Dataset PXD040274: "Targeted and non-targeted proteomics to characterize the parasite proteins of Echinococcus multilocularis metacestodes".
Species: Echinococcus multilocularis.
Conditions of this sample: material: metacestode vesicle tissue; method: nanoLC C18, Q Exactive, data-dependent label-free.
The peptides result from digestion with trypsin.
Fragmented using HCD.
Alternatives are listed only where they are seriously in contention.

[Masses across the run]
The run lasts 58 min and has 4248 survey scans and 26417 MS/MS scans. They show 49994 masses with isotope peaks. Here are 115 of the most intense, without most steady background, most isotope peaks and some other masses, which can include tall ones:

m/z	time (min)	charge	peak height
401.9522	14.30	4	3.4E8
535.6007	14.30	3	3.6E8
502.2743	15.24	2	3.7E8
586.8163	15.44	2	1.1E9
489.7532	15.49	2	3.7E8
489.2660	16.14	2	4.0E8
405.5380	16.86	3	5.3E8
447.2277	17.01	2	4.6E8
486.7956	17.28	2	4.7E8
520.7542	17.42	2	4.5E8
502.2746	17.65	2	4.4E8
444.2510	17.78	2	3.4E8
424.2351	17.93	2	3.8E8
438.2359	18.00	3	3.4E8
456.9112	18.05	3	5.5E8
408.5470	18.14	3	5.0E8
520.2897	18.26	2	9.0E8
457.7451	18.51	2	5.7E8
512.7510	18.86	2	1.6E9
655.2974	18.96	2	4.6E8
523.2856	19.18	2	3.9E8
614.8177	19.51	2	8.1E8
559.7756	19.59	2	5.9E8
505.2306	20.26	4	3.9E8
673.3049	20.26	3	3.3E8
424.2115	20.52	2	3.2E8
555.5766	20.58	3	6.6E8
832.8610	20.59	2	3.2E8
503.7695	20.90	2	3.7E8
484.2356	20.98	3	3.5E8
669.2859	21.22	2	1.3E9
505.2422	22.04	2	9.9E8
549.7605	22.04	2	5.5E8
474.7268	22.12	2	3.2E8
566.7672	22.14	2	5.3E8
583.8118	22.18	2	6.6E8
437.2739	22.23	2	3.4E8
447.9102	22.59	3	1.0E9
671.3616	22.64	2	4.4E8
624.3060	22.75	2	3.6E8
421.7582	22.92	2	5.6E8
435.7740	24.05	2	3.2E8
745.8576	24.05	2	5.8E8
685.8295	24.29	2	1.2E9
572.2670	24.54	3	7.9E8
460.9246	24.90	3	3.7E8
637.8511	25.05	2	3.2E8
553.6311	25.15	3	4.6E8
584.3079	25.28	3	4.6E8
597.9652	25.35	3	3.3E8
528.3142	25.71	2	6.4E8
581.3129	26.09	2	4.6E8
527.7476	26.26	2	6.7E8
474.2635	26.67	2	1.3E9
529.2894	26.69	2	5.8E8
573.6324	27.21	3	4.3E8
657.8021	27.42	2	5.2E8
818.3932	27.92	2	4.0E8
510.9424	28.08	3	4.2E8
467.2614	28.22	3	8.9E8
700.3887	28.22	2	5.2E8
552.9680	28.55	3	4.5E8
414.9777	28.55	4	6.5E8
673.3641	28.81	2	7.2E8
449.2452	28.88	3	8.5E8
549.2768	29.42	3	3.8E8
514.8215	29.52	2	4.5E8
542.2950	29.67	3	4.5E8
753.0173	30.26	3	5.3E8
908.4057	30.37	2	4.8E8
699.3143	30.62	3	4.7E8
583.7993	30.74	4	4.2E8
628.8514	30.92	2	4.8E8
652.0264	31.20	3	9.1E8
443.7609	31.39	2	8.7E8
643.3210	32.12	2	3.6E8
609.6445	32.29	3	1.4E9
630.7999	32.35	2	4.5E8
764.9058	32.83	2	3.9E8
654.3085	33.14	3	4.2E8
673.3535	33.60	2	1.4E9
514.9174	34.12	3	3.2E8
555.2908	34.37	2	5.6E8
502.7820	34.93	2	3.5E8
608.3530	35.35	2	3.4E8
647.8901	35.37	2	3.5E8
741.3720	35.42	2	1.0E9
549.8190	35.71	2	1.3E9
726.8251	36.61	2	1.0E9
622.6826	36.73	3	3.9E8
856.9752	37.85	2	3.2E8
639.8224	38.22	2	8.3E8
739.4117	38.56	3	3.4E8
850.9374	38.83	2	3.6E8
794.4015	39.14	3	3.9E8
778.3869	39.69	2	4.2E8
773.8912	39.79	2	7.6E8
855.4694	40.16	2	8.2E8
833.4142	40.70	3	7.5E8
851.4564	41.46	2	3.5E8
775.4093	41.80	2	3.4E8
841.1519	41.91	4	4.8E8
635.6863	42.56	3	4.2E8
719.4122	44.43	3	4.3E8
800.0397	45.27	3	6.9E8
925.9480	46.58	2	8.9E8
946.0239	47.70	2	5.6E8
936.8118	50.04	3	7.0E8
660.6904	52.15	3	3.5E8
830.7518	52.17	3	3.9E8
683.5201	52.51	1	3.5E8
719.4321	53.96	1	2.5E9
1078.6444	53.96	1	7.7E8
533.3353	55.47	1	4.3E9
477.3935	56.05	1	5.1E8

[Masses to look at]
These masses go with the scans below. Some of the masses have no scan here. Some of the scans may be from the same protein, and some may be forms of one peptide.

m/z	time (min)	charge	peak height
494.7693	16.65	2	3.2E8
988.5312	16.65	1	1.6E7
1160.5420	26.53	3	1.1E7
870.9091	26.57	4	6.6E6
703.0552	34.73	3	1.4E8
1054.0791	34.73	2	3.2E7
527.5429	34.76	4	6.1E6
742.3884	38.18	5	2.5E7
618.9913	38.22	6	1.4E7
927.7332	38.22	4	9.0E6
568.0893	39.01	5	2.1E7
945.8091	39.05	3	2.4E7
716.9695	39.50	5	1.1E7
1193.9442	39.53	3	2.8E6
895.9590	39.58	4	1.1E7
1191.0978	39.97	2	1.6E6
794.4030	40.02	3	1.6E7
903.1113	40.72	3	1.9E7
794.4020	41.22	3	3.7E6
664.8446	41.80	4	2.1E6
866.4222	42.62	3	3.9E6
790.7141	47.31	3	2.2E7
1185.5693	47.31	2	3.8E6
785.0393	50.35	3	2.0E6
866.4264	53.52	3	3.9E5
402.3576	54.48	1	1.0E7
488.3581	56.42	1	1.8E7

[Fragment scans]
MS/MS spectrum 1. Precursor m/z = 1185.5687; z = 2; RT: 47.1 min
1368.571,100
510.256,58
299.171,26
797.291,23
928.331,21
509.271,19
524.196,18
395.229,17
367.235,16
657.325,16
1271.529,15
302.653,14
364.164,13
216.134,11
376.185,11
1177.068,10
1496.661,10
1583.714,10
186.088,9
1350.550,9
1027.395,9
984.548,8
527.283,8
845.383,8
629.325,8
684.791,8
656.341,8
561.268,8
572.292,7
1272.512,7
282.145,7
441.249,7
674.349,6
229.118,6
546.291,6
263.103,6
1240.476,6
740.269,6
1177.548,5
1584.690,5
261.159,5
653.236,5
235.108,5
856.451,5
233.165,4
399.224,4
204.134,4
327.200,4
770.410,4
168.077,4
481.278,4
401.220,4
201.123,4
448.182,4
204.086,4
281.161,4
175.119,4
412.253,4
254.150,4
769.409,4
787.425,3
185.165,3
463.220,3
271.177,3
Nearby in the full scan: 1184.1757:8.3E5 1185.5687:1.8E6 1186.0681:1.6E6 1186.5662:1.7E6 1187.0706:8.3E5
Interpretation: QGLLDFLSKPPFVMGSEC[Carbamidomethyl]C[Carbamidomethyl]GK, 99%
Source protein: Synaptic vesicle membrane protein VAT 1 (EmuJ_000935200, A0A068YH49)
Peaks accounted for: 168.077 [b2-H2O+], 186.088 [b2+], 201.123 [internal-LS], 204.134 [y2+], 216.134 [internal-SK], 229.118 [internal-LD], 233.165 [internal-FL-CO], 235.108 [internal-DF-CO], 261.159 [internal-FL], 263.103 [internal-DF], 271.177 [a3+], 281.161 [b3-H2O+], 282.145 [b3-NH3+], 299.171 [b3+], 364.164 [y3+], 376.185 [internal-LDF], 395.229 [b4-NH3+], 399.224 [internal-GLLD], 412.253 [b4+], 441.249 [internal-PPFV], 463.220 [internal-DFLS], 509.271 [b5-H2O+], 510.256 [b5-NH3+], 524.196 [y4+], 527.283 [b5+], 572.292 [internal-PPFVM], 653.236 [y5+], 656.341 [b6-H2O+], 657.325 [b6-NH3+], 674.349 [b6+], 684.791 [y12++], 740.269 [y6+], 770.410 [b7-NH3+], 787.425 [b7+], 797.291 [y7+], 856.451 [b8-H2O+], 928.331 [y8+], 984.548 [b9-H2O+], 1027.395 [y9+], 1177.068 [precursor-NH3++], 1271.529 [y11+], 1350.550 [y12-H2O+], 1368.571 [y12+], 1496.661 [y13+], 1583.714 [y14+]

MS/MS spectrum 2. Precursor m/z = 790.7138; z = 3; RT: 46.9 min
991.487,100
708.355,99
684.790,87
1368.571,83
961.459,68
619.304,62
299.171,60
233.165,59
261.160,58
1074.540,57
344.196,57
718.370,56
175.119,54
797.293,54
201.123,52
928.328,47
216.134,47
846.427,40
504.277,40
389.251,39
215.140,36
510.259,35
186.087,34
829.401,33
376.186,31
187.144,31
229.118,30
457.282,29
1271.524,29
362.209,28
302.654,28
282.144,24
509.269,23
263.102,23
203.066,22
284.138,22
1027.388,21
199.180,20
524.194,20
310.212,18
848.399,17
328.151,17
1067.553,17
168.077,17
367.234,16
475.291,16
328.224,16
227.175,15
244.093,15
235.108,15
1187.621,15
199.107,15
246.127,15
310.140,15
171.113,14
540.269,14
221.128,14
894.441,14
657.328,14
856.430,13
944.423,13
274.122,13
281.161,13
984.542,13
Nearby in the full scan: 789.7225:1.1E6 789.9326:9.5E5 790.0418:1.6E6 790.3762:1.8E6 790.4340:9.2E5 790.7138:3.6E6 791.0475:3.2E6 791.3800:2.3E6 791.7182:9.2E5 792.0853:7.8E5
The same neutral mass as scan 1, in a different charge state and at about the same time. Shared peaks include that scan's b2+, b3+, y4+, y7+, y8+, y11+, y12+ and y12++.
Interpretation: QGLLDFLSKPPFVMGSEC[Carbamidomethyl]C[Carbamidomethyl]GK, 90%
Source protein: Synaptic vesicle membrane protein VAT 1 (EmuJ_000935200, A0A068YH49)
Peaks accounted for: 168.077 [b2-H2O+], 186.087 [b2+], 281.161 [b3-H2O+], 282.144 [b3-NH3+], 299.171 [b3+], 344.196 [internal-PFV], 376.186 [internal-LDF], 509.269 [b5-H2O+], 510.259 [b5-NH3+], 524.194 [y4+], 657.328 [b6-NH3+], 684.790 [y12++], 797.293 [y7+], 928.328 [y8+], 984.542 [b9-H2O+], 1271.524 [y11+], 1368.571 [y12+]
Probable co-eluting peptide: FLTLLPWPATYEK (2+, m/z 789.93): 261.160 [b2+], 362.209 [b3+], 475.291 [b4+], 540.269 [y4+], 708.355 [y6+], 991.487 [y8+]

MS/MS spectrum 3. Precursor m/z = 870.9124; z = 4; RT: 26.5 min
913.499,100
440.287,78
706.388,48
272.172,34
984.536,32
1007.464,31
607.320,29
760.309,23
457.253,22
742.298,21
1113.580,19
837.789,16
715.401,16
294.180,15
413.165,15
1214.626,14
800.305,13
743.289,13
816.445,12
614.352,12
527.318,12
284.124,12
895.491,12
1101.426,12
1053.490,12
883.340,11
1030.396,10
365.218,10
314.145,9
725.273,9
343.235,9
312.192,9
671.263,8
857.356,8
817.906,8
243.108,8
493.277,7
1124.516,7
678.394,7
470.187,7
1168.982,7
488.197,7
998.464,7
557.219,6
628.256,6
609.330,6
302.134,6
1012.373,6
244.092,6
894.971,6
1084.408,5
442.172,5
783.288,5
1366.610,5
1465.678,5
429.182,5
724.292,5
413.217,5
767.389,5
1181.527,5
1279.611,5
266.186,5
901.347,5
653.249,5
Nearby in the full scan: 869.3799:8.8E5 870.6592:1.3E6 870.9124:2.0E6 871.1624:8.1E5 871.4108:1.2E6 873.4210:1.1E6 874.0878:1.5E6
Interpretation: TAEGEGTNPPVAGANVPEGEGSNETEAPTTSSPPVK isolated at M+2, 98%
Source protein: Synaptic vesicle membrane protein VAT 1 (EmuJ_000935200, A0A068YH49)
Peaks accounted for: 243.108 [internal-GAN], 244.092 [internal-NE], 284.124 [b3-H2O+], 294.180 [internal-PPV], 302.134 [b3+], 314.145 [internal-AGAN], 343.235 [y3+], 365.218 [internal-PPVA], 413.165 [internal-PEGE], 440.287 [y4+], 457.253 [y9++], 470.187 [b5-H2O+], 488.197 [b5+], 493.277 [internal-PPVAGA], 527.318 [y5+], 557.219 [internal-PEGEGS], 614.352 [y6+], 628.256 [b7-H2O+], 715.401 [y7+], 742.298 [b8-H2O+], 743.289 [b8-NH3+], 760.309 [b8+], 816.445 [y8+], 857.356 [b9+], 895.491 [y9-H2O+], 913.499 [y9+], 984.536 [y10+], 998.464 [y20-H2O++], 1007.464 [y20++], 1053.490 [b11+], 1113.580 [y11+], 1124.516 [b12+], 1181.527 [b13+], 1214.626 [y12+], 1366.610 [b15+], 1465.678 [b16+]

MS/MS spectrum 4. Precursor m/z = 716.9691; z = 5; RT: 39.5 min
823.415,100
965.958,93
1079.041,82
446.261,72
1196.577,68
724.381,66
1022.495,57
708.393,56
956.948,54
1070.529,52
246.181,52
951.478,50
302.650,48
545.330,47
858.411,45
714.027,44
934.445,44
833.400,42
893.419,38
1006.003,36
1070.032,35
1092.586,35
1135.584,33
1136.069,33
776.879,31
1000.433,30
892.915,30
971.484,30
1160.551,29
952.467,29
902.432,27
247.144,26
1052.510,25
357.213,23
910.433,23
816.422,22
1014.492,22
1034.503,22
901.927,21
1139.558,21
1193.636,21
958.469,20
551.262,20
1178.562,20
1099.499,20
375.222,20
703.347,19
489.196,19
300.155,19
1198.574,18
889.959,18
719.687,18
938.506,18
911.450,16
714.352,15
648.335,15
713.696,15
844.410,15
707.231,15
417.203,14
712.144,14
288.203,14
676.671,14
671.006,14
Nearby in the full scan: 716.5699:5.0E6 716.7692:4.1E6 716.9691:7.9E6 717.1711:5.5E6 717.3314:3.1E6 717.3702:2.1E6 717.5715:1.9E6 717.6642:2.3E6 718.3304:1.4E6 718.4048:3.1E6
Interpretation: LIGTASTTKHENLHQFYSQLIGSTQDYVAEVK isolated at M+2, 90%
Source protein: Synaptic vesicle membrane protein VAT 1 (EmuJ_000935200, A0A068YH49)
Peaks accounted for: 246.181 [y2+], 300.155 [internal-VAE], 357.213 [y3-H2O+], 375.222 [y3+], 446.261 [y4+], 545.330 [y5+], 708.393 [y6+], 719.687 [b19+++], 816.422 [b15++], 823.415 [y7+], 889.959 [b16++], 934.445 [y8-NH3+], 951.478 [y8+], 965.958 [y17-NH3++], 971.484 [b17++], 1006.003 [b18-H2O++], 1034.503 [y9-H2O+], 1052.510 [y9+], 1070.032 [b19-H2O++], 1070.529 [b19-NH3++], 1079.041 [b19++], 1135.584 [b20++], 1139.558 [y10+], 1178.562 [y11-H2O+], 1196.577 [y11+]

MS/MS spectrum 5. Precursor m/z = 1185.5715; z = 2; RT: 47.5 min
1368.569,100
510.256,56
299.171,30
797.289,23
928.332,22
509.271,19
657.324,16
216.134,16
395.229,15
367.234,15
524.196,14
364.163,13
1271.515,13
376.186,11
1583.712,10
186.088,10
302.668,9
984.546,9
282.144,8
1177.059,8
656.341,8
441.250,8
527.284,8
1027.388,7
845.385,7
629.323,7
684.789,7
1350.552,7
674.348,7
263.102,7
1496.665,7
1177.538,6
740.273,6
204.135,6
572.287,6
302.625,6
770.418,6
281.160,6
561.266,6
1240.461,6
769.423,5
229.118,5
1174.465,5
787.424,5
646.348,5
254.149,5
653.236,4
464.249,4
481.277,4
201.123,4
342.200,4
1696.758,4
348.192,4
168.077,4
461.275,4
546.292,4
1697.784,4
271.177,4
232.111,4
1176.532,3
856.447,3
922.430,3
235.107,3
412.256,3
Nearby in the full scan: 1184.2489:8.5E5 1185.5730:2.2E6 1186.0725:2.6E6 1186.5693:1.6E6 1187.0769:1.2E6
The same precursor as scan 1 and at about the same time. Recurring here: that scan's y7+, y8+, y9+, y11+, y12+, y12++, y13+ and y14+.
Interpretation: QGLLDFLSKPPFVMGSEC[Carbamidomethyl]C[Carbamidomethyl]GK, 99%
Source protein: Synaptic vesicle membrane protein VAT 1 (EmuJ_000935200, A0A068YH49)
Peaks accounted for: 168.077 [b2-H2O+], 186.088 [b2+], 201.123 [internal-LS], 204.135 [y2+], 216.134 [internal-SK], 229.118 [internal-LD], 235.107 [internal-DF-CO], 263.102 [internal-DF], 271.177 [a3+], 281.160 [b3-H2O+], 282.144 [b3-NH3+], 299.171 [b3+], 342.200 [internal-LLD], 348.192 [internal-FLS], 364.163 [y3+], 376.186 [internal-LDF], 395.229 [b4-NH3+], 412.256 [b4+], 441.250 [internal-PPFV], 509.271 [b5-H2O+], 510.256 [b5-NH3+], 524.196 [y4+], 527.284 [b5+], 572.287 [internal-PPFVM], 653.236 [y5+], 656.341 [b6-H2O+], 657.324 [b6-NH3+], 674.348 [b6+], 684.789 [y12++], 740.273 [y6+], 769.423 [b7-H2O+], 770.418 [b7-NH3+], 787.424 [b7+], 797.289 [y7+], 856.447 [b8-H2O+], 922.430 [y16++], 928.332 [y8+], 984.546 [b9-H2O+], 1027.388 [y9+], 1174.465 [y10+], 1177.059 [precursor-NH3++], 1271.515 [y11+], 1350.552 [y12-H2O+], 1368.569 [y12+], 1496.665 [y13+], 1583.712 [y14+], 1696.758 [y15+]

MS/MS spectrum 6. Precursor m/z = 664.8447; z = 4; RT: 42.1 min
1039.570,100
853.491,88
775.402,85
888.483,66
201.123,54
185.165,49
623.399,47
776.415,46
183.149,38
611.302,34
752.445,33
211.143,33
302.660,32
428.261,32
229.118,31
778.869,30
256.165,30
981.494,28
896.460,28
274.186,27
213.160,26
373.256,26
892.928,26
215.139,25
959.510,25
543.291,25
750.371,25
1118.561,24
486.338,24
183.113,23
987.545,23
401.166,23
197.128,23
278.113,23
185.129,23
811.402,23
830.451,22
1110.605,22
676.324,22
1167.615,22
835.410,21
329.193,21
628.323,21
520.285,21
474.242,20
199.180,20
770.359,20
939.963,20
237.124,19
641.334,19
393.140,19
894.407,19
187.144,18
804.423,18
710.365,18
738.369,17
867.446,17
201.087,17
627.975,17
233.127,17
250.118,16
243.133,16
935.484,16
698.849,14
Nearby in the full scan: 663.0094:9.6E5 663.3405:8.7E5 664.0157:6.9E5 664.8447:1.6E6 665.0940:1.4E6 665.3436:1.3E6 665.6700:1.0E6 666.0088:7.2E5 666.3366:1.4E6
Interpretation: FKVGDEVIVLC[Carbamidomethyl]DNGAWTEHLVVR, 99%
Source protein: Synaptic vesicle membrane protein VAT 1 (EmuJ_000935200, A0A068YH49)
Peaks accounted for: 274.186 [y2+], 373.256 [y3+], 401.166 [internal-VGDE], 486.338 [y4+], 520.285 [y8++], 623.399 [y5+], 641.334 [y11++], 676.324 [b6+], 698.849 [y12++], 752.445 [y6+], 770.359 [y13-NH3++], 775.402 [b7+], 778.869 [y13++], 835.410 [y14++], 853.491 [y7+], 888.483 [b8+], 987.545 [b9+], 1039.570 [y8+], 1110.605 [y9+], 1167.615 [y10+]

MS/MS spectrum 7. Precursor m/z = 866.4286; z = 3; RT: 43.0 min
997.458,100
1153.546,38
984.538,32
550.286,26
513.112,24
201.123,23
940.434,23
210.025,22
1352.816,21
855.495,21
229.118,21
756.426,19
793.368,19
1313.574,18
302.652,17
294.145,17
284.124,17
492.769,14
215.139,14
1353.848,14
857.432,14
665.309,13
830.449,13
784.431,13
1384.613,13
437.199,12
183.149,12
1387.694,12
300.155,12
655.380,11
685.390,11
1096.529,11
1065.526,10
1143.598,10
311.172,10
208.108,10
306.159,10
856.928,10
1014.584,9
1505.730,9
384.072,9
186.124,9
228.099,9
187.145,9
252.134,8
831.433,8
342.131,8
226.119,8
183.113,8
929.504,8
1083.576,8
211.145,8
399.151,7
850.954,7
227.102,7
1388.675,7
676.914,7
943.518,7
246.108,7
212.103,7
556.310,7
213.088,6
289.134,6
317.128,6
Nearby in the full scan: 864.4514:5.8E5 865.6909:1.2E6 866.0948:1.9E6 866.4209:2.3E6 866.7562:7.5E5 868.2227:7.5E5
Interpretation: TVGKGEIAVEVEAC[Carbamidomethyl]GVGFQDLMMR isolated at M+1, 99%
Source protein: Synaptic vesicle membrane protein VAT 1 (EmuJ_000935200, A0A068YH49)
Peaks accounted for: 183.113 [b2-H2O+], 186.124 [internal-GK], 201.123 [b2+], 229.118 [internal-VE], 289.134 [y2-NH3+], 300.155 [internal-GEI], 306.159 [y2+], 317.128 [internal-C[Carbamidomethyl]GV], 437.199 [y3+], 492.769 [b10++], 550.286 [y4+], 665.309 [y5+], 685.390 [b7+], 756.426 [b8+], 793.368 [y6+], 855.495 [b9+], 940.434 [y7+], 984.538 [b10+], 997.458 [y8+], 1096.529 [y9+], 1153.546 [y10+], 1313.574 [y11+], 1384.613 [y12+]

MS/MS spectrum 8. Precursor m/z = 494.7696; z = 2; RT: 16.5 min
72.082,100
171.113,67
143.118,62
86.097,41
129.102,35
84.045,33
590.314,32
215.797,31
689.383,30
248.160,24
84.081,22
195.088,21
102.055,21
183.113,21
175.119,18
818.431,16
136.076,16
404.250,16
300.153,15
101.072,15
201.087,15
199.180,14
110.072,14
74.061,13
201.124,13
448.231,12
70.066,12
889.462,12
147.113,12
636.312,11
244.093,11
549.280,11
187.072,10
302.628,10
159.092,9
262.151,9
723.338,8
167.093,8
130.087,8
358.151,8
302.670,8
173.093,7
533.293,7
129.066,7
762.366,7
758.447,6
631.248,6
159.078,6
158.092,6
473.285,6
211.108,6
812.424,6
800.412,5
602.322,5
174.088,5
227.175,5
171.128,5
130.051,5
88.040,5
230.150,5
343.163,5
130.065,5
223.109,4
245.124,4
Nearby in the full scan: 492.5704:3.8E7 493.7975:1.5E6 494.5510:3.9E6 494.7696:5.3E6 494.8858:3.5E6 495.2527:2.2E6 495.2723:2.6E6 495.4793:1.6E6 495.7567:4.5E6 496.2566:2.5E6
Interpretation: VAEVGEGVTK, 99%
Source protein: Synaptic vesicle membrane protein VAT 1 (EmuJ_000935200, A0A068YH49)
Peaks accounted for: 72.082 [imm. V], 74.061 [imm. T], 84.045 [imm. E-H2O], 84.081 [imm. K-NH3], 102.055 [imm. E], 129.102 [y1-H2O+], 130.087 [y1-NH3+], 143.118 [a2+], 147.113 [y1+], 159.078 [internal-GE-CO], 171.113 [b2+], 173.093 [internal-AE-CO], 183.113 [internal-VT-H2O], 187.072 [internal-GE], 201.087 [internal-AE], 201.124 [internal-VT], 230.150 [y2-H2O+], 244.093 [internal-GEG], 248.160 [y2+], 300.153 [b3+], 343.163 [internal-VGEG], 404.250 [y4+], 533.293 [y5+], 590.314 [y6+], 689.383 [y7+], 800.412 [y8-H2O+], 818.431 [y8+], 889.462 [y9+]

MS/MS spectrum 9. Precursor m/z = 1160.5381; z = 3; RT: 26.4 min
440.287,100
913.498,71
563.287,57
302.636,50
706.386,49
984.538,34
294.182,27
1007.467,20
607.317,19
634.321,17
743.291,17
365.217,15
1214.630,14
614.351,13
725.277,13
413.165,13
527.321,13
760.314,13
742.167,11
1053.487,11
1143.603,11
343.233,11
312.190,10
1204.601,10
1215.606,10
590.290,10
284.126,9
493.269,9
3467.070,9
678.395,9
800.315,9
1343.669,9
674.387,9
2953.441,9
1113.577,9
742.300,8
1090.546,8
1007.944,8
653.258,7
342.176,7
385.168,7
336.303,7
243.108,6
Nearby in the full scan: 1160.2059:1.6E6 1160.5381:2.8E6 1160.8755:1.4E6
Interpretation: TAEGEGTNPPVAGAN[Deamidated]VPEGEGSNETEAPTTSSPPVK, 50%; or TAEGEGTNPPVAGANVPEGEGSNETEAPTTSSPPVK isolated at M+1, 35%
Source protein: Synaptic vesicle membrane protein VAT 1 (EmuJ_000935200, A0A068YH49)
Peaks accounted for (first sequence): 284.126 [b3-H2O+], 294.182 [internal-PPV], 343.233 [y3+], 365.217 [internal-PPVA], 413.165 [internal-PEGE], 440.287 [y4+], 527.321 [y5+], 614.351 [y6+], 742.300 [b8-H2O+], 743.291 [b8-NH3+], 760.314 [b8+], 913.498 [y9+], 984.538 [y10+], 1007.467 [y20++], 1053.487 [b11+], 1113.577 [y11+], 1214.630 [y12+], 1343.669 [y13+]

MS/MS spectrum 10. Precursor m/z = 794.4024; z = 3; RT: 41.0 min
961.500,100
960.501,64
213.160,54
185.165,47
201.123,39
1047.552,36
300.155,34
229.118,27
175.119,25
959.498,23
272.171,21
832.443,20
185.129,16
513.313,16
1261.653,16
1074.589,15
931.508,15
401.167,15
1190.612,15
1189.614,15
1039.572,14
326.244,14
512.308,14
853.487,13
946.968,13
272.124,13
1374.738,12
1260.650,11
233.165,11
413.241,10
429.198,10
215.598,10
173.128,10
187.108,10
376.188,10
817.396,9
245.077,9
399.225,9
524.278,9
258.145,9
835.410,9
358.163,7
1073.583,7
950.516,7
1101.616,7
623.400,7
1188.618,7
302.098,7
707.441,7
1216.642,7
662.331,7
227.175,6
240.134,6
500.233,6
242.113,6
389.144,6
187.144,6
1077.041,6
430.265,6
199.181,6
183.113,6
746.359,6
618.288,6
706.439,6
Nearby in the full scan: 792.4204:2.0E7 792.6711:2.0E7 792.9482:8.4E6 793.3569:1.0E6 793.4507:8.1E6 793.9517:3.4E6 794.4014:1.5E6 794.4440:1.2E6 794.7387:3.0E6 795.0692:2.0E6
Compared with scan 6, this peptide measures about 275.16 Da lighter. Recurring here: that scan's y5+, y7+, y8+ and y14++. Shifted by that mass: that scan's b6+ to 401.167 (b4+ here), b7+ to 500.233 (b5+ here).
Interpretation: VGDEVIVLC[Carbamidomethyl]DNGAWTEHLVVR, 90%
Source protein: Synaptic vesicle membrane protein VAT 1 (EmuJ_000935200, A0A068YH49)
Peaks accounted for: 175.119 [y1+], 272.124 [b3+], 401.167 [b4+], 500.233 [b5+], 623.400 [y5+], 835.410 [y14++], 853.487 [y7+], 1039.572 [y8+]

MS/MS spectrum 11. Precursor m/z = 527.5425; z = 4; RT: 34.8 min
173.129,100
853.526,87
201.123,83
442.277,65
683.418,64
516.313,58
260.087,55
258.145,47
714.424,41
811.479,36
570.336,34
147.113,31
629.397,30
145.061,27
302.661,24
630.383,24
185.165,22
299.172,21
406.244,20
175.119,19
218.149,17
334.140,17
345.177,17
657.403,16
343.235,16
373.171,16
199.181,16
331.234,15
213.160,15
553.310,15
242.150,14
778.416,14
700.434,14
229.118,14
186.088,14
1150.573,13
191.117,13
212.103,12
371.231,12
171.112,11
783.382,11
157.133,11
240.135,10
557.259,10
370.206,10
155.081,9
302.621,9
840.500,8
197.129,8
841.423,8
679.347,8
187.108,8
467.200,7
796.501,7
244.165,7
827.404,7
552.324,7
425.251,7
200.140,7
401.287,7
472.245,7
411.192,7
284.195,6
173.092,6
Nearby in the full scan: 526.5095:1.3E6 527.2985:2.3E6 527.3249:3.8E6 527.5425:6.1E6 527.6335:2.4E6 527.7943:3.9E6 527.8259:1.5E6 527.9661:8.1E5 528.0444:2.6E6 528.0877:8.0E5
Interpretation: SGDIVLVHSAGGGVGTAIGQLAK, 99%
Source protein: Synaptic vesicle membrane protein VAT 1 (EmuJ_000935200, A0A068YH49)
Peaks accounted for: 145.061 [b2+], 147.113 [y1+], 186.088 [internal-AGG], 200.140 [y2-H2O+], 201.123 [y2-NH3+], 218.149 [y2+], 240.135 [internal-VGT-H2O], 242.150 [internal-AIG], 258.145 [internal-VGT], 260.087 [b3+], 299.172 [internal-IGQ], 331.234 [y3+], 345.177 [a4+], 370.206 [internal-AIGQ], 373.171 [b4+], 516.313 [y5+], 629.397 [y6+], 700.434 [y7+], 840.500 [y9-H2O+], 1150.573 [b13+]

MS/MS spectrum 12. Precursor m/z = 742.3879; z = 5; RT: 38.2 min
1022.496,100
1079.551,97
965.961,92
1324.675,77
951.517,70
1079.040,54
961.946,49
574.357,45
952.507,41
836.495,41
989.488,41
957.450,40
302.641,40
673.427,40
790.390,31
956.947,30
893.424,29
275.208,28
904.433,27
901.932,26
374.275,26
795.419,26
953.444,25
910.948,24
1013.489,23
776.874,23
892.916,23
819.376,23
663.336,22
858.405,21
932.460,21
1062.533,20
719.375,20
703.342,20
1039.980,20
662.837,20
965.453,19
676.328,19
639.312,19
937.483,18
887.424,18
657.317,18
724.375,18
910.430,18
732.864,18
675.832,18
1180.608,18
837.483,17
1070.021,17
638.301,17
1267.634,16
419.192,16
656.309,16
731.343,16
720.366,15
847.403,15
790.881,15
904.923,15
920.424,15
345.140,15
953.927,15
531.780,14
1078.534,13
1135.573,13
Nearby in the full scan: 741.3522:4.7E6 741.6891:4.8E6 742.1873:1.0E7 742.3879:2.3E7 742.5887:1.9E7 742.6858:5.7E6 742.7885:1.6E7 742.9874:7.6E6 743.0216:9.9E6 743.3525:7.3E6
Interpretation: LIGTASTTKHENLHQFYSQLIGSTQDYVAEVKK isolated at M+1, 90%
Source protein: Synaptic vesicle membrane protein VAT 1 (EmuJ_000935200, A0A068YH49)
Peaks accounted for: 275.208 [y2+], 345.140 [internal-TQD], 374.275 [y3+], 531.780 [y9-NH3++], 574.357 [y5+], 662.837 [y12++], 663.336 [y12++ iso1], 673.427 [y6+], 719.375 [y13++], 836.495 [y7+], 951.517 [y8+], 1062.533 [y9-NH3+], 1070.021 [b19-H2O++], 1079.040 [b19++], 1079.551 [b19++ iso1], 1135.573 [b20++], 1180.608 [y10+], 1267.634 [y11+], 1324.675 [y12+]

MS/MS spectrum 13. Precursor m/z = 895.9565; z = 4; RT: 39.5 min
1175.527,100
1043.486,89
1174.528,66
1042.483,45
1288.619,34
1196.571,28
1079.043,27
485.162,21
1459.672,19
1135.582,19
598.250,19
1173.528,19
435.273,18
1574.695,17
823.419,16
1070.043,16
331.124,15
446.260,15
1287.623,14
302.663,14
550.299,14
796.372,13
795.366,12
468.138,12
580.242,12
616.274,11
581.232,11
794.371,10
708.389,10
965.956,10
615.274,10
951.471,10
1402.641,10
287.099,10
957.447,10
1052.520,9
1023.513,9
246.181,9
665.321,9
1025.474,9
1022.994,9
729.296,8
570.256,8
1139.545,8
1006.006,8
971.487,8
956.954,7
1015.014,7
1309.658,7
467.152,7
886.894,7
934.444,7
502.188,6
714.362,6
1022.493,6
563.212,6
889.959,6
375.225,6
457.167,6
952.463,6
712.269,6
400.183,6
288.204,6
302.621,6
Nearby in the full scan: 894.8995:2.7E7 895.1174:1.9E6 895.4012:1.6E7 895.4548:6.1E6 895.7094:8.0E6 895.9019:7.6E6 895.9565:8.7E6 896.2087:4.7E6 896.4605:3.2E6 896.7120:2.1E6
Interpretation: LIGTASTTKHENLHQFYSQLIGSTQDYVAEVK isolated at M+2, 90%
Source protein: Synaptic vesicle membrane protein VAT 1 (EmuJ_000935200, A0A068YH49)
Peaks accounted for: 246.181 [y2+], 375.225 [y3+], 446.260 [y4+], 708.389 [y6+], 823.419 [y7+], 889.959 [b16++], 934.444 [y8-NH3+], 951.471 [y8+], 971.487 [b17++], 1006.006 [b18-H2O++], 1015.014 [b18++], 1052.520 [y9+], 1070.043 [b19-H2O++], 1079.043 [b19++], 1135.582 [b20++], 1139.545 [y10+], 1196.571 [y11+], 1309.658 [y12+]

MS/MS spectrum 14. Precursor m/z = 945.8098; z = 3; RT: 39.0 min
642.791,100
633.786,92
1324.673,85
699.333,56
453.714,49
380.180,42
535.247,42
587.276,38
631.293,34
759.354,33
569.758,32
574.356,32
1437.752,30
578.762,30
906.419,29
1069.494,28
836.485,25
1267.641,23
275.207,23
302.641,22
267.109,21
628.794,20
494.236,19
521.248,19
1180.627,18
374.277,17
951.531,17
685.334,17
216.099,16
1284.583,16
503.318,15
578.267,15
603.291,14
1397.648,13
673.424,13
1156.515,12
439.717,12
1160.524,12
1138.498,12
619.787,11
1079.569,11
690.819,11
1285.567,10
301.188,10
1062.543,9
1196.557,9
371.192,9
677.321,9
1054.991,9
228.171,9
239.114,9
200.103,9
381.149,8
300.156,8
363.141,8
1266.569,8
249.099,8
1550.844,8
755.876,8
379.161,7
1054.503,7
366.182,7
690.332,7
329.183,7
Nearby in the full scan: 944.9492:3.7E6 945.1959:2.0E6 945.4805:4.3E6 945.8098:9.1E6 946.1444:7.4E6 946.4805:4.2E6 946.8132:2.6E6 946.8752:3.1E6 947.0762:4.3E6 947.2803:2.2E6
Interpretation: HENLHQFYSQLIGSTQDYVAEVKK isolated at M+1, 99%
Source protein: Synaptic vesicle membrane protein VAT 1 (EmuJ_000935200, A0A068YH49)
Peaks accounted for: 216.099 [internal-SQ], 228.171 [internal-VK], 239.114 [a2+], 249.099 [b2-H2O+], 267.109 [b2+], 275.207 [y2+], 300.156 [internal-VAE], 329.183 [internal-SQL], 363.141 [b3-H2O+], 374.277 [y3+], 379.161 [internal-YSQ], 380.180 [b6++], 381.149 [b3+], 453.714 [b7++], 494.236 [b4+], 503.318 [y4+], 535.247 [b8++], 569.758 [b9-H2O++], 574.356 [y5+], 578.762 [b9++], 631.293 [b5+], 633.786 [b10-H2O++], 642.791 [b10++], 673.424 [y6+], 690.332 [b11-H2O++], 690.819 [b11-NH3++], 699.333 [b11++], 755.876 [b12++], 759.354 [b6+], 836.485 [y7+], 906.419 [b7+], 1062.543 [y9-NH3+], 1069.494 [b8+], 1079.569 [y9+], 1138.498 [b9-H2O+], 1156.515 [b9+], 1180.627 [y10+], 1266.569 [b10-H2O+], 1267.641 [y11+], 1284.583 [b10+], 1324.673 [y12+], 1397.648 [b11+], 1437.752 [y13+], 1550.844 [y14+]

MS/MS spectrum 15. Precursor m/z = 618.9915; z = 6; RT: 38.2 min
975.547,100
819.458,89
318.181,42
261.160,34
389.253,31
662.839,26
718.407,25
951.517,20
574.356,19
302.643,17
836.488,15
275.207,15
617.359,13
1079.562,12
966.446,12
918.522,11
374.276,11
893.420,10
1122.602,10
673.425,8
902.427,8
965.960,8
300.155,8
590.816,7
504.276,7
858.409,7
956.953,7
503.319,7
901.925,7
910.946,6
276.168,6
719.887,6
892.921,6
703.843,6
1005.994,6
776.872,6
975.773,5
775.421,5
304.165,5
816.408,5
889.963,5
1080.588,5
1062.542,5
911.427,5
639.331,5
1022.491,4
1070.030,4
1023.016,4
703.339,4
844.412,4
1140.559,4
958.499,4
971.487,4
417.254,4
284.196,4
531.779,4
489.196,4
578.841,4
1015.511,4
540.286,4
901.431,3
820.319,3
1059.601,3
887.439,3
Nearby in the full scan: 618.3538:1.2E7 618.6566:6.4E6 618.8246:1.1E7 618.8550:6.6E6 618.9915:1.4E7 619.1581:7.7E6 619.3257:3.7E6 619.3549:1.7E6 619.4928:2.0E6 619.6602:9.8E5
Interpretation: LIGTASTTKHENLHQFYSQLIGSTQDYVAEVKK isolated at M+2, 90%
Source protein: Synaptic vesicle membrane protein VAT 1 (EmuJ_000935200, A0A068YH49)
Peaks accounted for: 275.207 [y2+], 284.196 [b3+], 300.155 [internal-VAE], 374.276 [y3+], 503.319 [y4+], 531.779 [y9-NH3++], 540.286 [y9++], 574.356 [y5+], 590.816 [y10++], 662.839 [y12++], 673.425 [y6+], 819.458 [y7-NH3+], 836.488 [y7+], 889.963 [b16++], 951.517 [y8+], 971.487 [b17++], 1005.994 [b18-H2O++], 1062.542 [y9-NH3+], 1070.030 [b19-H2O++], 1079.562 [y9+]

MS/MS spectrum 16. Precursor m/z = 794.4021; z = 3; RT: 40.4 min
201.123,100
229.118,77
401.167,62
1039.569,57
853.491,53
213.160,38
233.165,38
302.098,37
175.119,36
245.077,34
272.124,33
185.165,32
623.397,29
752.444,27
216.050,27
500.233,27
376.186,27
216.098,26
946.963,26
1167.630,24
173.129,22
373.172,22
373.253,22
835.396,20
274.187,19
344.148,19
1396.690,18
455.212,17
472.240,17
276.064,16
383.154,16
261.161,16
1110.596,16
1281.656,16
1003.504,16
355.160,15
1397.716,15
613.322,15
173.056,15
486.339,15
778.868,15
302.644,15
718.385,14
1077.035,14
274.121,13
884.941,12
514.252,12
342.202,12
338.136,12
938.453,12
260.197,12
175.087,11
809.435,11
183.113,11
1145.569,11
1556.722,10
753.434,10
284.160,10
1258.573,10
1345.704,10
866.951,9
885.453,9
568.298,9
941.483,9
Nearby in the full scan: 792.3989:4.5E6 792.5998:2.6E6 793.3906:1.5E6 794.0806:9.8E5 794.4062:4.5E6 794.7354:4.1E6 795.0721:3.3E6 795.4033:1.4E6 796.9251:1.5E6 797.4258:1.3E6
Same precursor as scan 10. Shared peaks include that scan's b3+, b4+, b5+, y1+, y5+, y7+, y8+ and y14++.
Interpretation: VGDEVIVLC[Carbamidomethyl]DNGAWTEHLVVR, 99%
Source protein: Synaptic vesicle membrane protein VAT 1 (EmuJ_000935200, A0A068YH49)
Peaks accounted for: 175.119 [y1+], 272.124 [b3+], 274.187 [y2+], 302.098 [internal-GDE], 342.202 [internal-EVI], 344.148 [internal-DEV], 373.172 [a4+], 373.253 [y3+], 383.154 [b4-H2O+], 401.167 [b4+], 472.240 [a5+], 486.339 [y4+], 500.233 [b5+], 613.322 [b6+], 623.397 [y5+], 752.444 [y6+], 778.868 [y13++], 835.396 [y14++], 853.491 [y7+], 884.941 [y15++], 941.483 [y16++], 1039.569 [y8+], 1110.596 [y9+], 1167.630 [y10+], 1281.656 [y11+], 1396.690 [y12+], 1556.722 [y13+]

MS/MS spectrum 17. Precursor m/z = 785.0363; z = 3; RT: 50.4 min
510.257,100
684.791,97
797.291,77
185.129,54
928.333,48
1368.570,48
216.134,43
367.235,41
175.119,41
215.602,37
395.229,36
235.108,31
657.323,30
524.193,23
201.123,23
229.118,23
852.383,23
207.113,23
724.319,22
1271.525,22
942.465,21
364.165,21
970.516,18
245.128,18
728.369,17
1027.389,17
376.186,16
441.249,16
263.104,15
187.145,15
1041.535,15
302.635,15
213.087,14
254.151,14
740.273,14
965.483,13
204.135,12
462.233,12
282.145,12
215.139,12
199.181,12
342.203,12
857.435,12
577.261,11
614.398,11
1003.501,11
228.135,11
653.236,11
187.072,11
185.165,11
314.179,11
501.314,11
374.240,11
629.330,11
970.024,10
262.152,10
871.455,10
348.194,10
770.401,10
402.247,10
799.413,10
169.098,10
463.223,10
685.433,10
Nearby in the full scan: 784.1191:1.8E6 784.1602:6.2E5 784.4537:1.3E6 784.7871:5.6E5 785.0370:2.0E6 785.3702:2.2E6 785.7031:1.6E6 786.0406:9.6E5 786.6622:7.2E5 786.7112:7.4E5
Against scan 2, this peptide measures about 17.03 Da lighter. Recurring here: that scan's y4+, y7+, y8+, y11+, y12+ and y12++. Moved by the same mass: that scan's b3+ to 282.145.
Interpretation: [Gln->pyro-Glu]-QGLLDFLSKPPFVMGSEC[Carbamidomethyl]C[Carbamidomethyl]GK, 99%
Source protein: Synaptic vesicle membrane protein VAT 1 (EmuJ_000935200, A0A068YH49)
Peaks accounted for: 201.123 [internal-LS], 204.135 [y2+], 216.134 [internal-SK], 229.118 [internal-LD], 245.128 [internal-PF], 254.151 [a3+], 263.104 [internal-DF], 282.145 [b3+], 342.203 [internal-LLD], 364.165 [y3+], 367.235 [a4+], 376.186 [internal-LDF], 395.229 [b4+], 441.249 [internal-PPFV], 510.257 [b5+], 524.193 [y4+], 629.330 [a6+], 653.236 [y5+], 657.323 [b6+], 684.791 [y12++], 740.273 [y6+], 770.401 [b7+], 797.291 [y7+], 857.435 [b8+], 928.333 [y8+], 1027.389 [y9+], 1271.525 [y11+], 1368.570 [y12+]
Probable co-eluting peptide: SFIPPVSEFAVDVIQFDAESR (3+, m/z 785.07): 175.119 [y1+], 235.108 [b2+], 262.152 [y2+], 348.194 [b3+], 462.233 [y4+], 577.261 [y5+], 852.383 [y7+]

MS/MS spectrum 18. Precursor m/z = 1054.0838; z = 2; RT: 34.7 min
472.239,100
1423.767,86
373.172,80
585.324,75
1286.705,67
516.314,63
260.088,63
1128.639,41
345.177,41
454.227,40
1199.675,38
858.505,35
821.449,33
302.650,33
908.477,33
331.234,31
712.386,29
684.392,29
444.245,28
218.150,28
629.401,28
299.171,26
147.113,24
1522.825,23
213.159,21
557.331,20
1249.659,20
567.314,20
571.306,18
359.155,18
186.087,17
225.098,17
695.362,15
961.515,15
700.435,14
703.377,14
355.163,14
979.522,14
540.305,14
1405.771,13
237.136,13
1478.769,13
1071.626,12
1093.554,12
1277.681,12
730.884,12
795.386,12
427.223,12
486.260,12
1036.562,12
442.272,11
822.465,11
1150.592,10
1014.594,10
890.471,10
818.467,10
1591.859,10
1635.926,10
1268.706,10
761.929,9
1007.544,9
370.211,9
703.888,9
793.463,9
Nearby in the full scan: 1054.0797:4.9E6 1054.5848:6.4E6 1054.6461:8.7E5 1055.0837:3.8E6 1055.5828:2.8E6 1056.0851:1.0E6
Same neutral mass as scan 11, at another charge and at about the same time. The peaks in common include that scan's b4+, b13+, y1+, y2+, y3+, y5+, y6+ and y7+.
Interpretation: SGDIVLVHSAGGGVGTAIGQLAK, 99%
Source protein: Synaptic vesicle membrane protein VAT 1 (EmuJ_000935200, A0A068YH49)
Peaks accounted for: 147.113 [y1+], 186.087 [internal-GQ], 213.159 [internal-IV], 218.150 [y2+], 225.098 [internal-HS], 237.136 [internal-VH], 260.088 [b3+], 299.171 [internal-IGQ], 331.234 [y3+], 345.177 [a4+], 355.163 [b4-H2O+], 370.211 [internal-AIGQ], 373.172 [b4+], 444.245 [a5+], 454.227 [b5-H2O+], 472.239 [b5+], 516.314 [y5+], 557.331 [a6+], 567.314 [b6-H2O+], 585.324 [b6+], 629.401 [y6+], 684.392 [b7+], 695.362 [b16-H2O++], 700.435 [y7+], 703.377 [y16-H2O++], 712.386 [y16++], 730.884 [b17-H2O++], 761.929 [y17++], 818.467 [y18++], 821.449 [b8+], 858.505 [y9+], 890.471 [b9-H2O+], 908.477 [b9+], 961.515 [b10-H2O+], 979.522 [b10+], 1014.594 [y11+], 1071.626 [y12+], 1093.554 [b12+], 1128.639 [y13+], 1150.592 [b13+], 1199.675 [y14+], 1249.659 [b14+], 1268.706 [y15-H2O+], 1286.705 [y15+], 1423.767 [y16+], 1478.769 [b17+], 1522.825 [y17+], 1591.859 [b18+], 1635.926 [y18+]

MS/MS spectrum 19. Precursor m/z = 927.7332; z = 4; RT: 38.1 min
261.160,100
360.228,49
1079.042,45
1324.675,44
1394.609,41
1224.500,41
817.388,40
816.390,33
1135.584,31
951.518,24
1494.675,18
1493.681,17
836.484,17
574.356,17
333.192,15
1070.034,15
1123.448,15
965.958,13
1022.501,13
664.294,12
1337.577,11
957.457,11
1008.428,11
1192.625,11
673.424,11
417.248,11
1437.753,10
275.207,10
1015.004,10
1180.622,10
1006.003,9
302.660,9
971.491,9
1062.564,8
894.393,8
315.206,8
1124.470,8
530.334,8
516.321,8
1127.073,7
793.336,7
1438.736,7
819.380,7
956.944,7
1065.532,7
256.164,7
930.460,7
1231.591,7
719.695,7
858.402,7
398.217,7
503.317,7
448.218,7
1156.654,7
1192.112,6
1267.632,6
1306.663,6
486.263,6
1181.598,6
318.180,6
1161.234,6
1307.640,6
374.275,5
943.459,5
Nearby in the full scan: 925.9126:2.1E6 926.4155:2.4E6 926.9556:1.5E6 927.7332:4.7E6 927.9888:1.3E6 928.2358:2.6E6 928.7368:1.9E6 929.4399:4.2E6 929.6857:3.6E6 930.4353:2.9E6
Interpretation: LIGTASTTKHENLHQFYSQLIGSTQDYVAEVKK isolated at M+1, 90%
Source protein: Synaptic vesicle membrane protein VAT 1 (EmuJ_000935200, A0A068YH49)
Peaks accounted for: 275.207 [y2+], 374.275 [y3+], 503.317 [y4+], 574.356 [y5+], 673.424 [y6+], 719.695 [b19+++], 836.484 [y7+], 951.518 [y8+], 971.491 [b17++], 1006.003 [b18-H2O++], 1015.004 [b18++], 1062.564 [y9-NH3+], 1070.034 [b19-H2O++], 1079.042 [b19++], 1127.073 [b20-NH3++], 1135.584 [b20++], 1180.622 [y10+], 1192.112 [b21++], 1267.632 [y11+], 1306.663 [y12-H2O+], 1307.640 [y12-NH3+], 1324.675 [y12+], 1437.753 [y13+]

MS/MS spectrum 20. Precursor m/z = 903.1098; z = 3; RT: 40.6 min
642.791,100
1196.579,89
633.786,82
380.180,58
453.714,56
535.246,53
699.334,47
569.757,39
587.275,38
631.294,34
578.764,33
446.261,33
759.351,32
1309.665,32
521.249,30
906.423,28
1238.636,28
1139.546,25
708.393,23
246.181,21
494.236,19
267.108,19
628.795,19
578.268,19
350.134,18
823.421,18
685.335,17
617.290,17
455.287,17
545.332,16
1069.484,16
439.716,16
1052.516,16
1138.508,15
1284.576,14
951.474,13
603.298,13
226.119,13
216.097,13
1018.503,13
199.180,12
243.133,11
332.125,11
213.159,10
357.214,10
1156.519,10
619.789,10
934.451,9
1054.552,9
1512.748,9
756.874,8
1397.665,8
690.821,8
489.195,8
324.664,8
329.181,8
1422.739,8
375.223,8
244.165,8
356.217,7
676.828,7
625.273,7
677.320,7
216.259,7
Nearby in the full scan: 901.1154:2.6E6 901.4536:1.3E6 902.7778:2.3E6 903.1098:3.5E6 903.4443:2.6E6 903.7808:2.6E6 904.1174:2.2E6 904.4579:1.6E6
Interpretation: HENLHQFYSQLIGSTQDYVAEVK isolated at M+1, 99%
Source protein: Synaptic vesicle membrane protein VAT 1 (EmuJ_000935200, A0A068YH49)
Peaks accounted for: 216.097 [internal-SQ], 246.181 [y2+], 267.108 [b2+], 329.181 [internal-SQL], 357.214 [y3-H2O+], 375.223 [y3+], 380.180 [b6++], 446.261 [y4+], 453.714 [b7++], 494.236 [b4+], 535.246 [b8++], 545.332 [y5+], 569.757 [b9-H2O++], 578.764 [b9++], 603.298 [a5+], 631.294 [b5+], 633.786 [b10-H2O++], 642.791 [b10++], 690.821 [b11-NH3++], 699.334 [b11++], 708.393 [y6+], 759.351 [b6+], 823.421 [y7+], 906.423 [b7+], 934.451 [y8-NH3+], 951.474 [y8+], 1052.516 [y9+], 1069.484 [b8+], 1138.508 [b9-H2O+], 1156.519 [b9+], 1196.579 [y11+], 1284.576 [b10+], 1309.665 [y12+], 1397.665 [b11+], 1422.739 [y13+]

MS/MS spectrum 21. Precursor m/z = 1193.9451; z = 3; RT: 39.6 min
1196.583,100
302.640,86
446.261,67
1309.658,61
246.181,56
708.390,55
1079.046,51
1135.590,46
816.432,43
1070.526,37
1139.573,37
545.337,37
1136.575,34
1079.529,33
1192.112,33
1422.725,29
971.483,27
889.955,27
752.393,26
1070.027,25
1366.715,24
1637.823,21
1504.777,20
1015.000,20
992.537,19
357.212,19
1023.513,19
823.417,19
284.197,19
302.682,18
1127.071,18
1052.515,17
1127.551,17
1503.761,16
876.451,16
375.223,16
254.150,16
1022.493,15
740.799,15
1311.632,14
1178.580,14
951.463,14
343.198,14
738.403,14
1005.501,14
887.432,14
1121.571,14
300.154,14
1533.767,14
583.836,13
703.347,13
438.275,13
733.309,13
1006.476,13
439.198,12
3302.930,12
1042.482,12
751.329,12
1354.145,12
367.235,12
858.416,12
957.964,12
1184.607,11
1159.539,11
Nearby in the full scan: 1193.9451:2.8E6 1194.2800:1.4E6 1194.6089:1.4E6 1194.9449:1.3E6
Interpretation: LIGTASTTKHENLHQFYSQLIGSTQDYVAEVK isolated at M+1, 99%
Source protein: Synaptic vesicle membrane protein VAT 1 (EmuJ_000935200, A0A068YH49)
Peaks accounted for: 246.181 [y2+], 284.197 [b3+], 300.154 [internal-VAE], 343.198 [internal-IGTA], 357.212 [y3-H2O+], 367.235 [b4-H2O+], 375.223 [y3+], 438.275 [b5-H2O+], 439.198 [internal-QFY], 446.261 [y4+], 545.337 [y5+], 708.390 [y6+], 752.393 [b14++], 816.432 [b15++], 823.417 [y7+], 889.955 [b16++], 951.463 [y8+], 971.483 [b17++], 992.537 [b10-H2O+], 1015.000 [b18++], 1052.515 [y9+], 1070.027 [b19-H2O++], 1070.526 [b19-NH3++], 1079.046 [b19++], 1127.071 [b20-NH3++], 1135.590 [b20++], 1139.573 [y10+], 1178.580 [y11-H2O+], 1192.112 [b21++], 1196.583 [y11+], 1309.658 [y12+], 1366.715 [b13+], 1422.725 [y13+], 1533.767 [y14-NH3+], 1637.823 [y15+]

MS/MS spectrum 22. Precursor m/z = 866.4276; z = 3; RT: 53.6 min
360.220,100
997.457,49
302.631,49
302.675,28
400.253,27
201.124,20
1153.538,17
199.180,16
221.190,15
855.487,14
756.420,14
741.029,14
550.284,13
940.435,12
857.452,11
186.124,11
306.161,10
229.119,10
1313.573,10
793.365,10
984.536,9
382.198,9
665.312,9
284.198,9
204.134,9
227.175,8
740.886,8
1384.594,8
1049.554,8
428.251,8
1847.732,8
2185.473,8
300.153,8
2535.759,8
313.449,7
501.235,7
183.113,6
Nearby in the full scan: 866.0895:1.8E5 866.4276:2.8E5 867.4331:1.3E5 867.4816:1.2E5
Interpretation: TVGKGEIAVEVEAC[Carbamidomethyl]GVGFQDLMMR isolated at M+1, 99%
Source protein: Synaptic vesicle membrane protein VAT 1 (EmuJ_000935200, A0A068YH49)
Peaks accounted for: 183.113 [b2-H2O+], 201.124 [b2+], 284.198 [internal-IAV], 300.153 [internal-GEI], 306.161 [y2+], 428.251 [b9++], 550.284 [y4+], 665.312 [y5+], 756.420 [b8+], 793.365 [y6+], 855.487 [b9+], 940.435 [y7+], 984.536 [b10+], 997.457 [y8+], 1153.538 [y10+], 1313.573 [y11+], 1384.594 [y12+]

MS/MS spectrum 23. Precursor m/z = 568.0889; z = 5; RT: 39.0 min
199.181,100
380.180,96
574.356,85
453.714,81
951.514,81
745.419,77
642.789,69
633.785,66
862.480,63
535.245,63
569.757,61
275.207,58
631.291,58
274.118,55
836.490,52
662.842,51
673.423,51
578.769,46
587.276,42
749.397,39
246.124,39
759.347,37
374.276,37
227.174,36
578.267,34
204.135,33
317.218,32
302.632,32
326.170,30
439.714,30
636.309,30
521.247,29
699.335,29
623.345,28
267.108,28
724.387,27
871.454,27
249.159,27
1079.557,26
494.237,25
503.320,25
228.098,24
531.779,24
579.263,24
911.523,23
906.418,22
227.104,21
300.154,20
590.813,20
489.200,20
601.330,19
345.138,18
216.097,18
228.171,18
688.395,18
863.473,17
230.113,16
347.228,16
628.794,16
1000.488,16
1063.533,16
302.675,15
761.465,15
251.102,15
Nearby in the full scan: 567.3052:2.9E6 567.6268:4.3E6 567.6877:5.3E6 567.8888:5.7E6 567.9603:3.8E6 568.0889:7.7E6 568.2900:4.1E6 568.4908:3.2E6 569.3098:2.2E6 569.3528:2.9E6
Interpretation: HENLHQFYSQLIGSTQDYVAEVKK isolated at M+2, 99%
Source protein: Synaptic vesicle membrane protein VAT 1 (EmuJ_000935200, A0A068YH49)
Peaks accounted for: 199.181 [internal-LI-CO], 216.097 [internal-SQ], 227.174 [internal-LI], 228.171 [internal-VK], 230.113 [internal-TQ], 251.102 [internal-YS], 267.108 [b2+], 275.207 [y2+], 300.154 [internal-VAE], 345.138 [internal-TQD], 374.276 [y3+], 380.180 [b6++], 453.714 [b7++], 494.237 [b4+], 503.320 [y4+], 531.779 [y9-NH3++], 535.245 [b8++], 569.757 [b9-H2O++], 574.356 [y5+], 578.769 [b9++], 590.813 [y10++], 631.291 [b5+], 633.785 [b10-H2O++], 642.789 [b10++], 662.842 [y12++], 673.423 [y6+], 699.335 [b11++], 759.347 [b6+], 836.490 [y7+], 906.418 [b7+], 951.514 [y8+], 1079.557 [y9+]

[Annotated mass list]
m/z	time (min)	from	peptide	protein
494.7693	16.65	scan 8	VAEVGEGVTK	Synaptic vesicle membrane protein VAT 1 (A0A068YH49)
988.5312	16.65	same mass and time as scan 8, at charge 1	VAEVGEGVTK	Synaptic vesicle membrane protein VAT 1 (A0A068YH49)
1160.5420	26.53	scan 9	TAEGEGTNPPVAGAN[Deamidated]VPEGEGSNETEAPTTSSPPVK (uncertain)	Synaptic vesicle membrane protein VAT 1 (A0A068YH49)
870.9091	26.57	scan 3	TAEGEGTNPPVAGANVPEGEGSNETEAPTTSSPPVK isolated at M+2	Synaptic vesicle membrane protein VAT 1 (A0A068YH49)
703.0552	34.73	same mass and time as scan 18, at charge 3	SGDIVLVHSAGGGVGTAIGQLAK	Synaptic vesicle membrane protein VAT 1 (A0A068YH49)
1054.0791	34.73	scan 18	SGDIVLVHSAGGGVGTAIGQLAK	Synaptic vesicle membrane protein VAT 1 (A0A068YH49)
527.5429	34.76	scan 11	SGDIVLVHSAGGGVGTAIGQLAK	Synaptic vesicle membrane protein VAT 1 (A0A068YH49)
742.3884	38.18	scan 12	LIGTASTTKHENLHQFYSQLIGSTQDYVAEVKK isolated at M+1	Synaptic vesicle membrane protein VAT 1 (A0A068YH49)
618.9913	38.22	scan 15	LIGTASTTKHENLHQFYSQLIGSTQDYVAEVKK isolated at M+2	Synaptic vesicle membrane protein VAT 1 (A0A068YH49)
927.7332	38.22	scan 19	LIGTASTTKHENLHQFYSQLIGSTQDYVAEVKK isolated at M+1	Synaptic vesicle membrane protein VAT 1 (A0A068YH49)
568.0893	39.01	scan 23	HENLHQFYSQLIGSTQDYVAEVKK isolated at M+2	Synaptic vesicle membrane protein VAT 1 (A0A068YH49)
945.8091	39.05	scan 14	HENLHQFYSQLIGSTQDYVAEVKK isolated at M+1	Synaptic vesicle membrane protein VAT 1 (A0A068YH49)
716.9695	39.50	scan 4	LIGTASTTKHENLHQFYSQLIGSTQDYVAEVK isolated at M+2	Synaptic vesicle membrane protein VAT 1 (A0A068YH49)
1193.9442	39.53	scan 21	LIGTASTTKHENLHQFYSQLIGSTQDYVAEVK isolated at M+1	Synaptic vesicle membrane protein VAT 1 (A0A068YH49)
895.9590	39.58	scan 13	LIGTASTTKHENLHQFYSQLIGSTQDYVAEVK isolated at M+2	Synaptic vesicle membrane protein VAT 1 (A0A068YH49)
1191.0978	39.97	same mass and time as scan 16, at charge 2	VGDEVIVLC[Carbamidomethyl]DNGAWTEHLVVR	Synaptic vesicle membrane protein VAT 1 (A0A068YH49)
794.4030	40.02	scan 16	VGDEVIVLC[Carbamidomethyl]DNGAWTEHLVVR	Synaptic vesicle membrane protein VAT 1 (A0A068YH49)
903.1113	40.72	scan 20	HENLHQFYSQLIGSTQDYVAEVK isolated at M+1	Synaptic vesicle membrane protein VAT 1 (A0A068YH49)
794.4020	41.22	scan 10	VGDEVIVLC[Carbamidomethyl]DNGAWTEHLVVR	Synaptic vesicle membrane protein VAT 1 (A0A068YH49)
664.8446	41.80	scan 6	FKVGDEVIVLC[Carbamidomethyl]DNGAWTEHLVVR	Synaptic vesicle membrane protein VAT 1 (A0A068YH49)
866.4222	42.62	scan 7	TVGKGEIAVEVEAC[Carbamidomethyl]GVGFQDLMMR isolated at M+1	Synaptic vesicle membrane protein VAT 1 (A0A068YH49)
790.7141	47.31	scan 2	QGLLDFLSKPPFVMGSEC[Carbamidomethyl]C[Carbamidomethyl]GK	Synaptic vesicle membrane protein VAT 1 (A0A068YH49)
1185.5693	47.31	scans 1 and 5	QGLLDFLSKPPFVMGSEC[Carbamidomethyl]C[Carbamidomethyl]GK	Synaptic vesicle membrane protein VAT 1 (A0A068YH49)
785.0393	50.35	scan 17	[Gln->pyro-Glu]-QGLLDFLSKPPFVMGSEC[Carbamidomethyl]C[Carbamidomethyl]GK	Synaptic vesicle membrane protein VAT 1 (A0A068YH49)
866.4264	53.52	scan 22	TVGKGEIAVEVEAC[Carbamidomethyl]GVGFQDLMMR isolated at M+1	Synaptic vesicle membrane protein VAT 1 (A0A068YH49)
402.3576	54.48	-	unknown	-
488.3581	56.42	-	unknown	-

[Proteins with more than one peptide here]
- Scans 1, 2, 3, 4, 5, 6, 7, 8, 9, 10, 11, 12, 13, 14, 15, 16, 17, 18, 19, 20, 21, 22 and 23: 11 peptides of Synaptic vesicle membrane protein VAT 1 (EmuJ_000935200, A0A068YH49). These scans cover residues 2-37, 62-139, 199-221 and 228-260 of its 438 residues.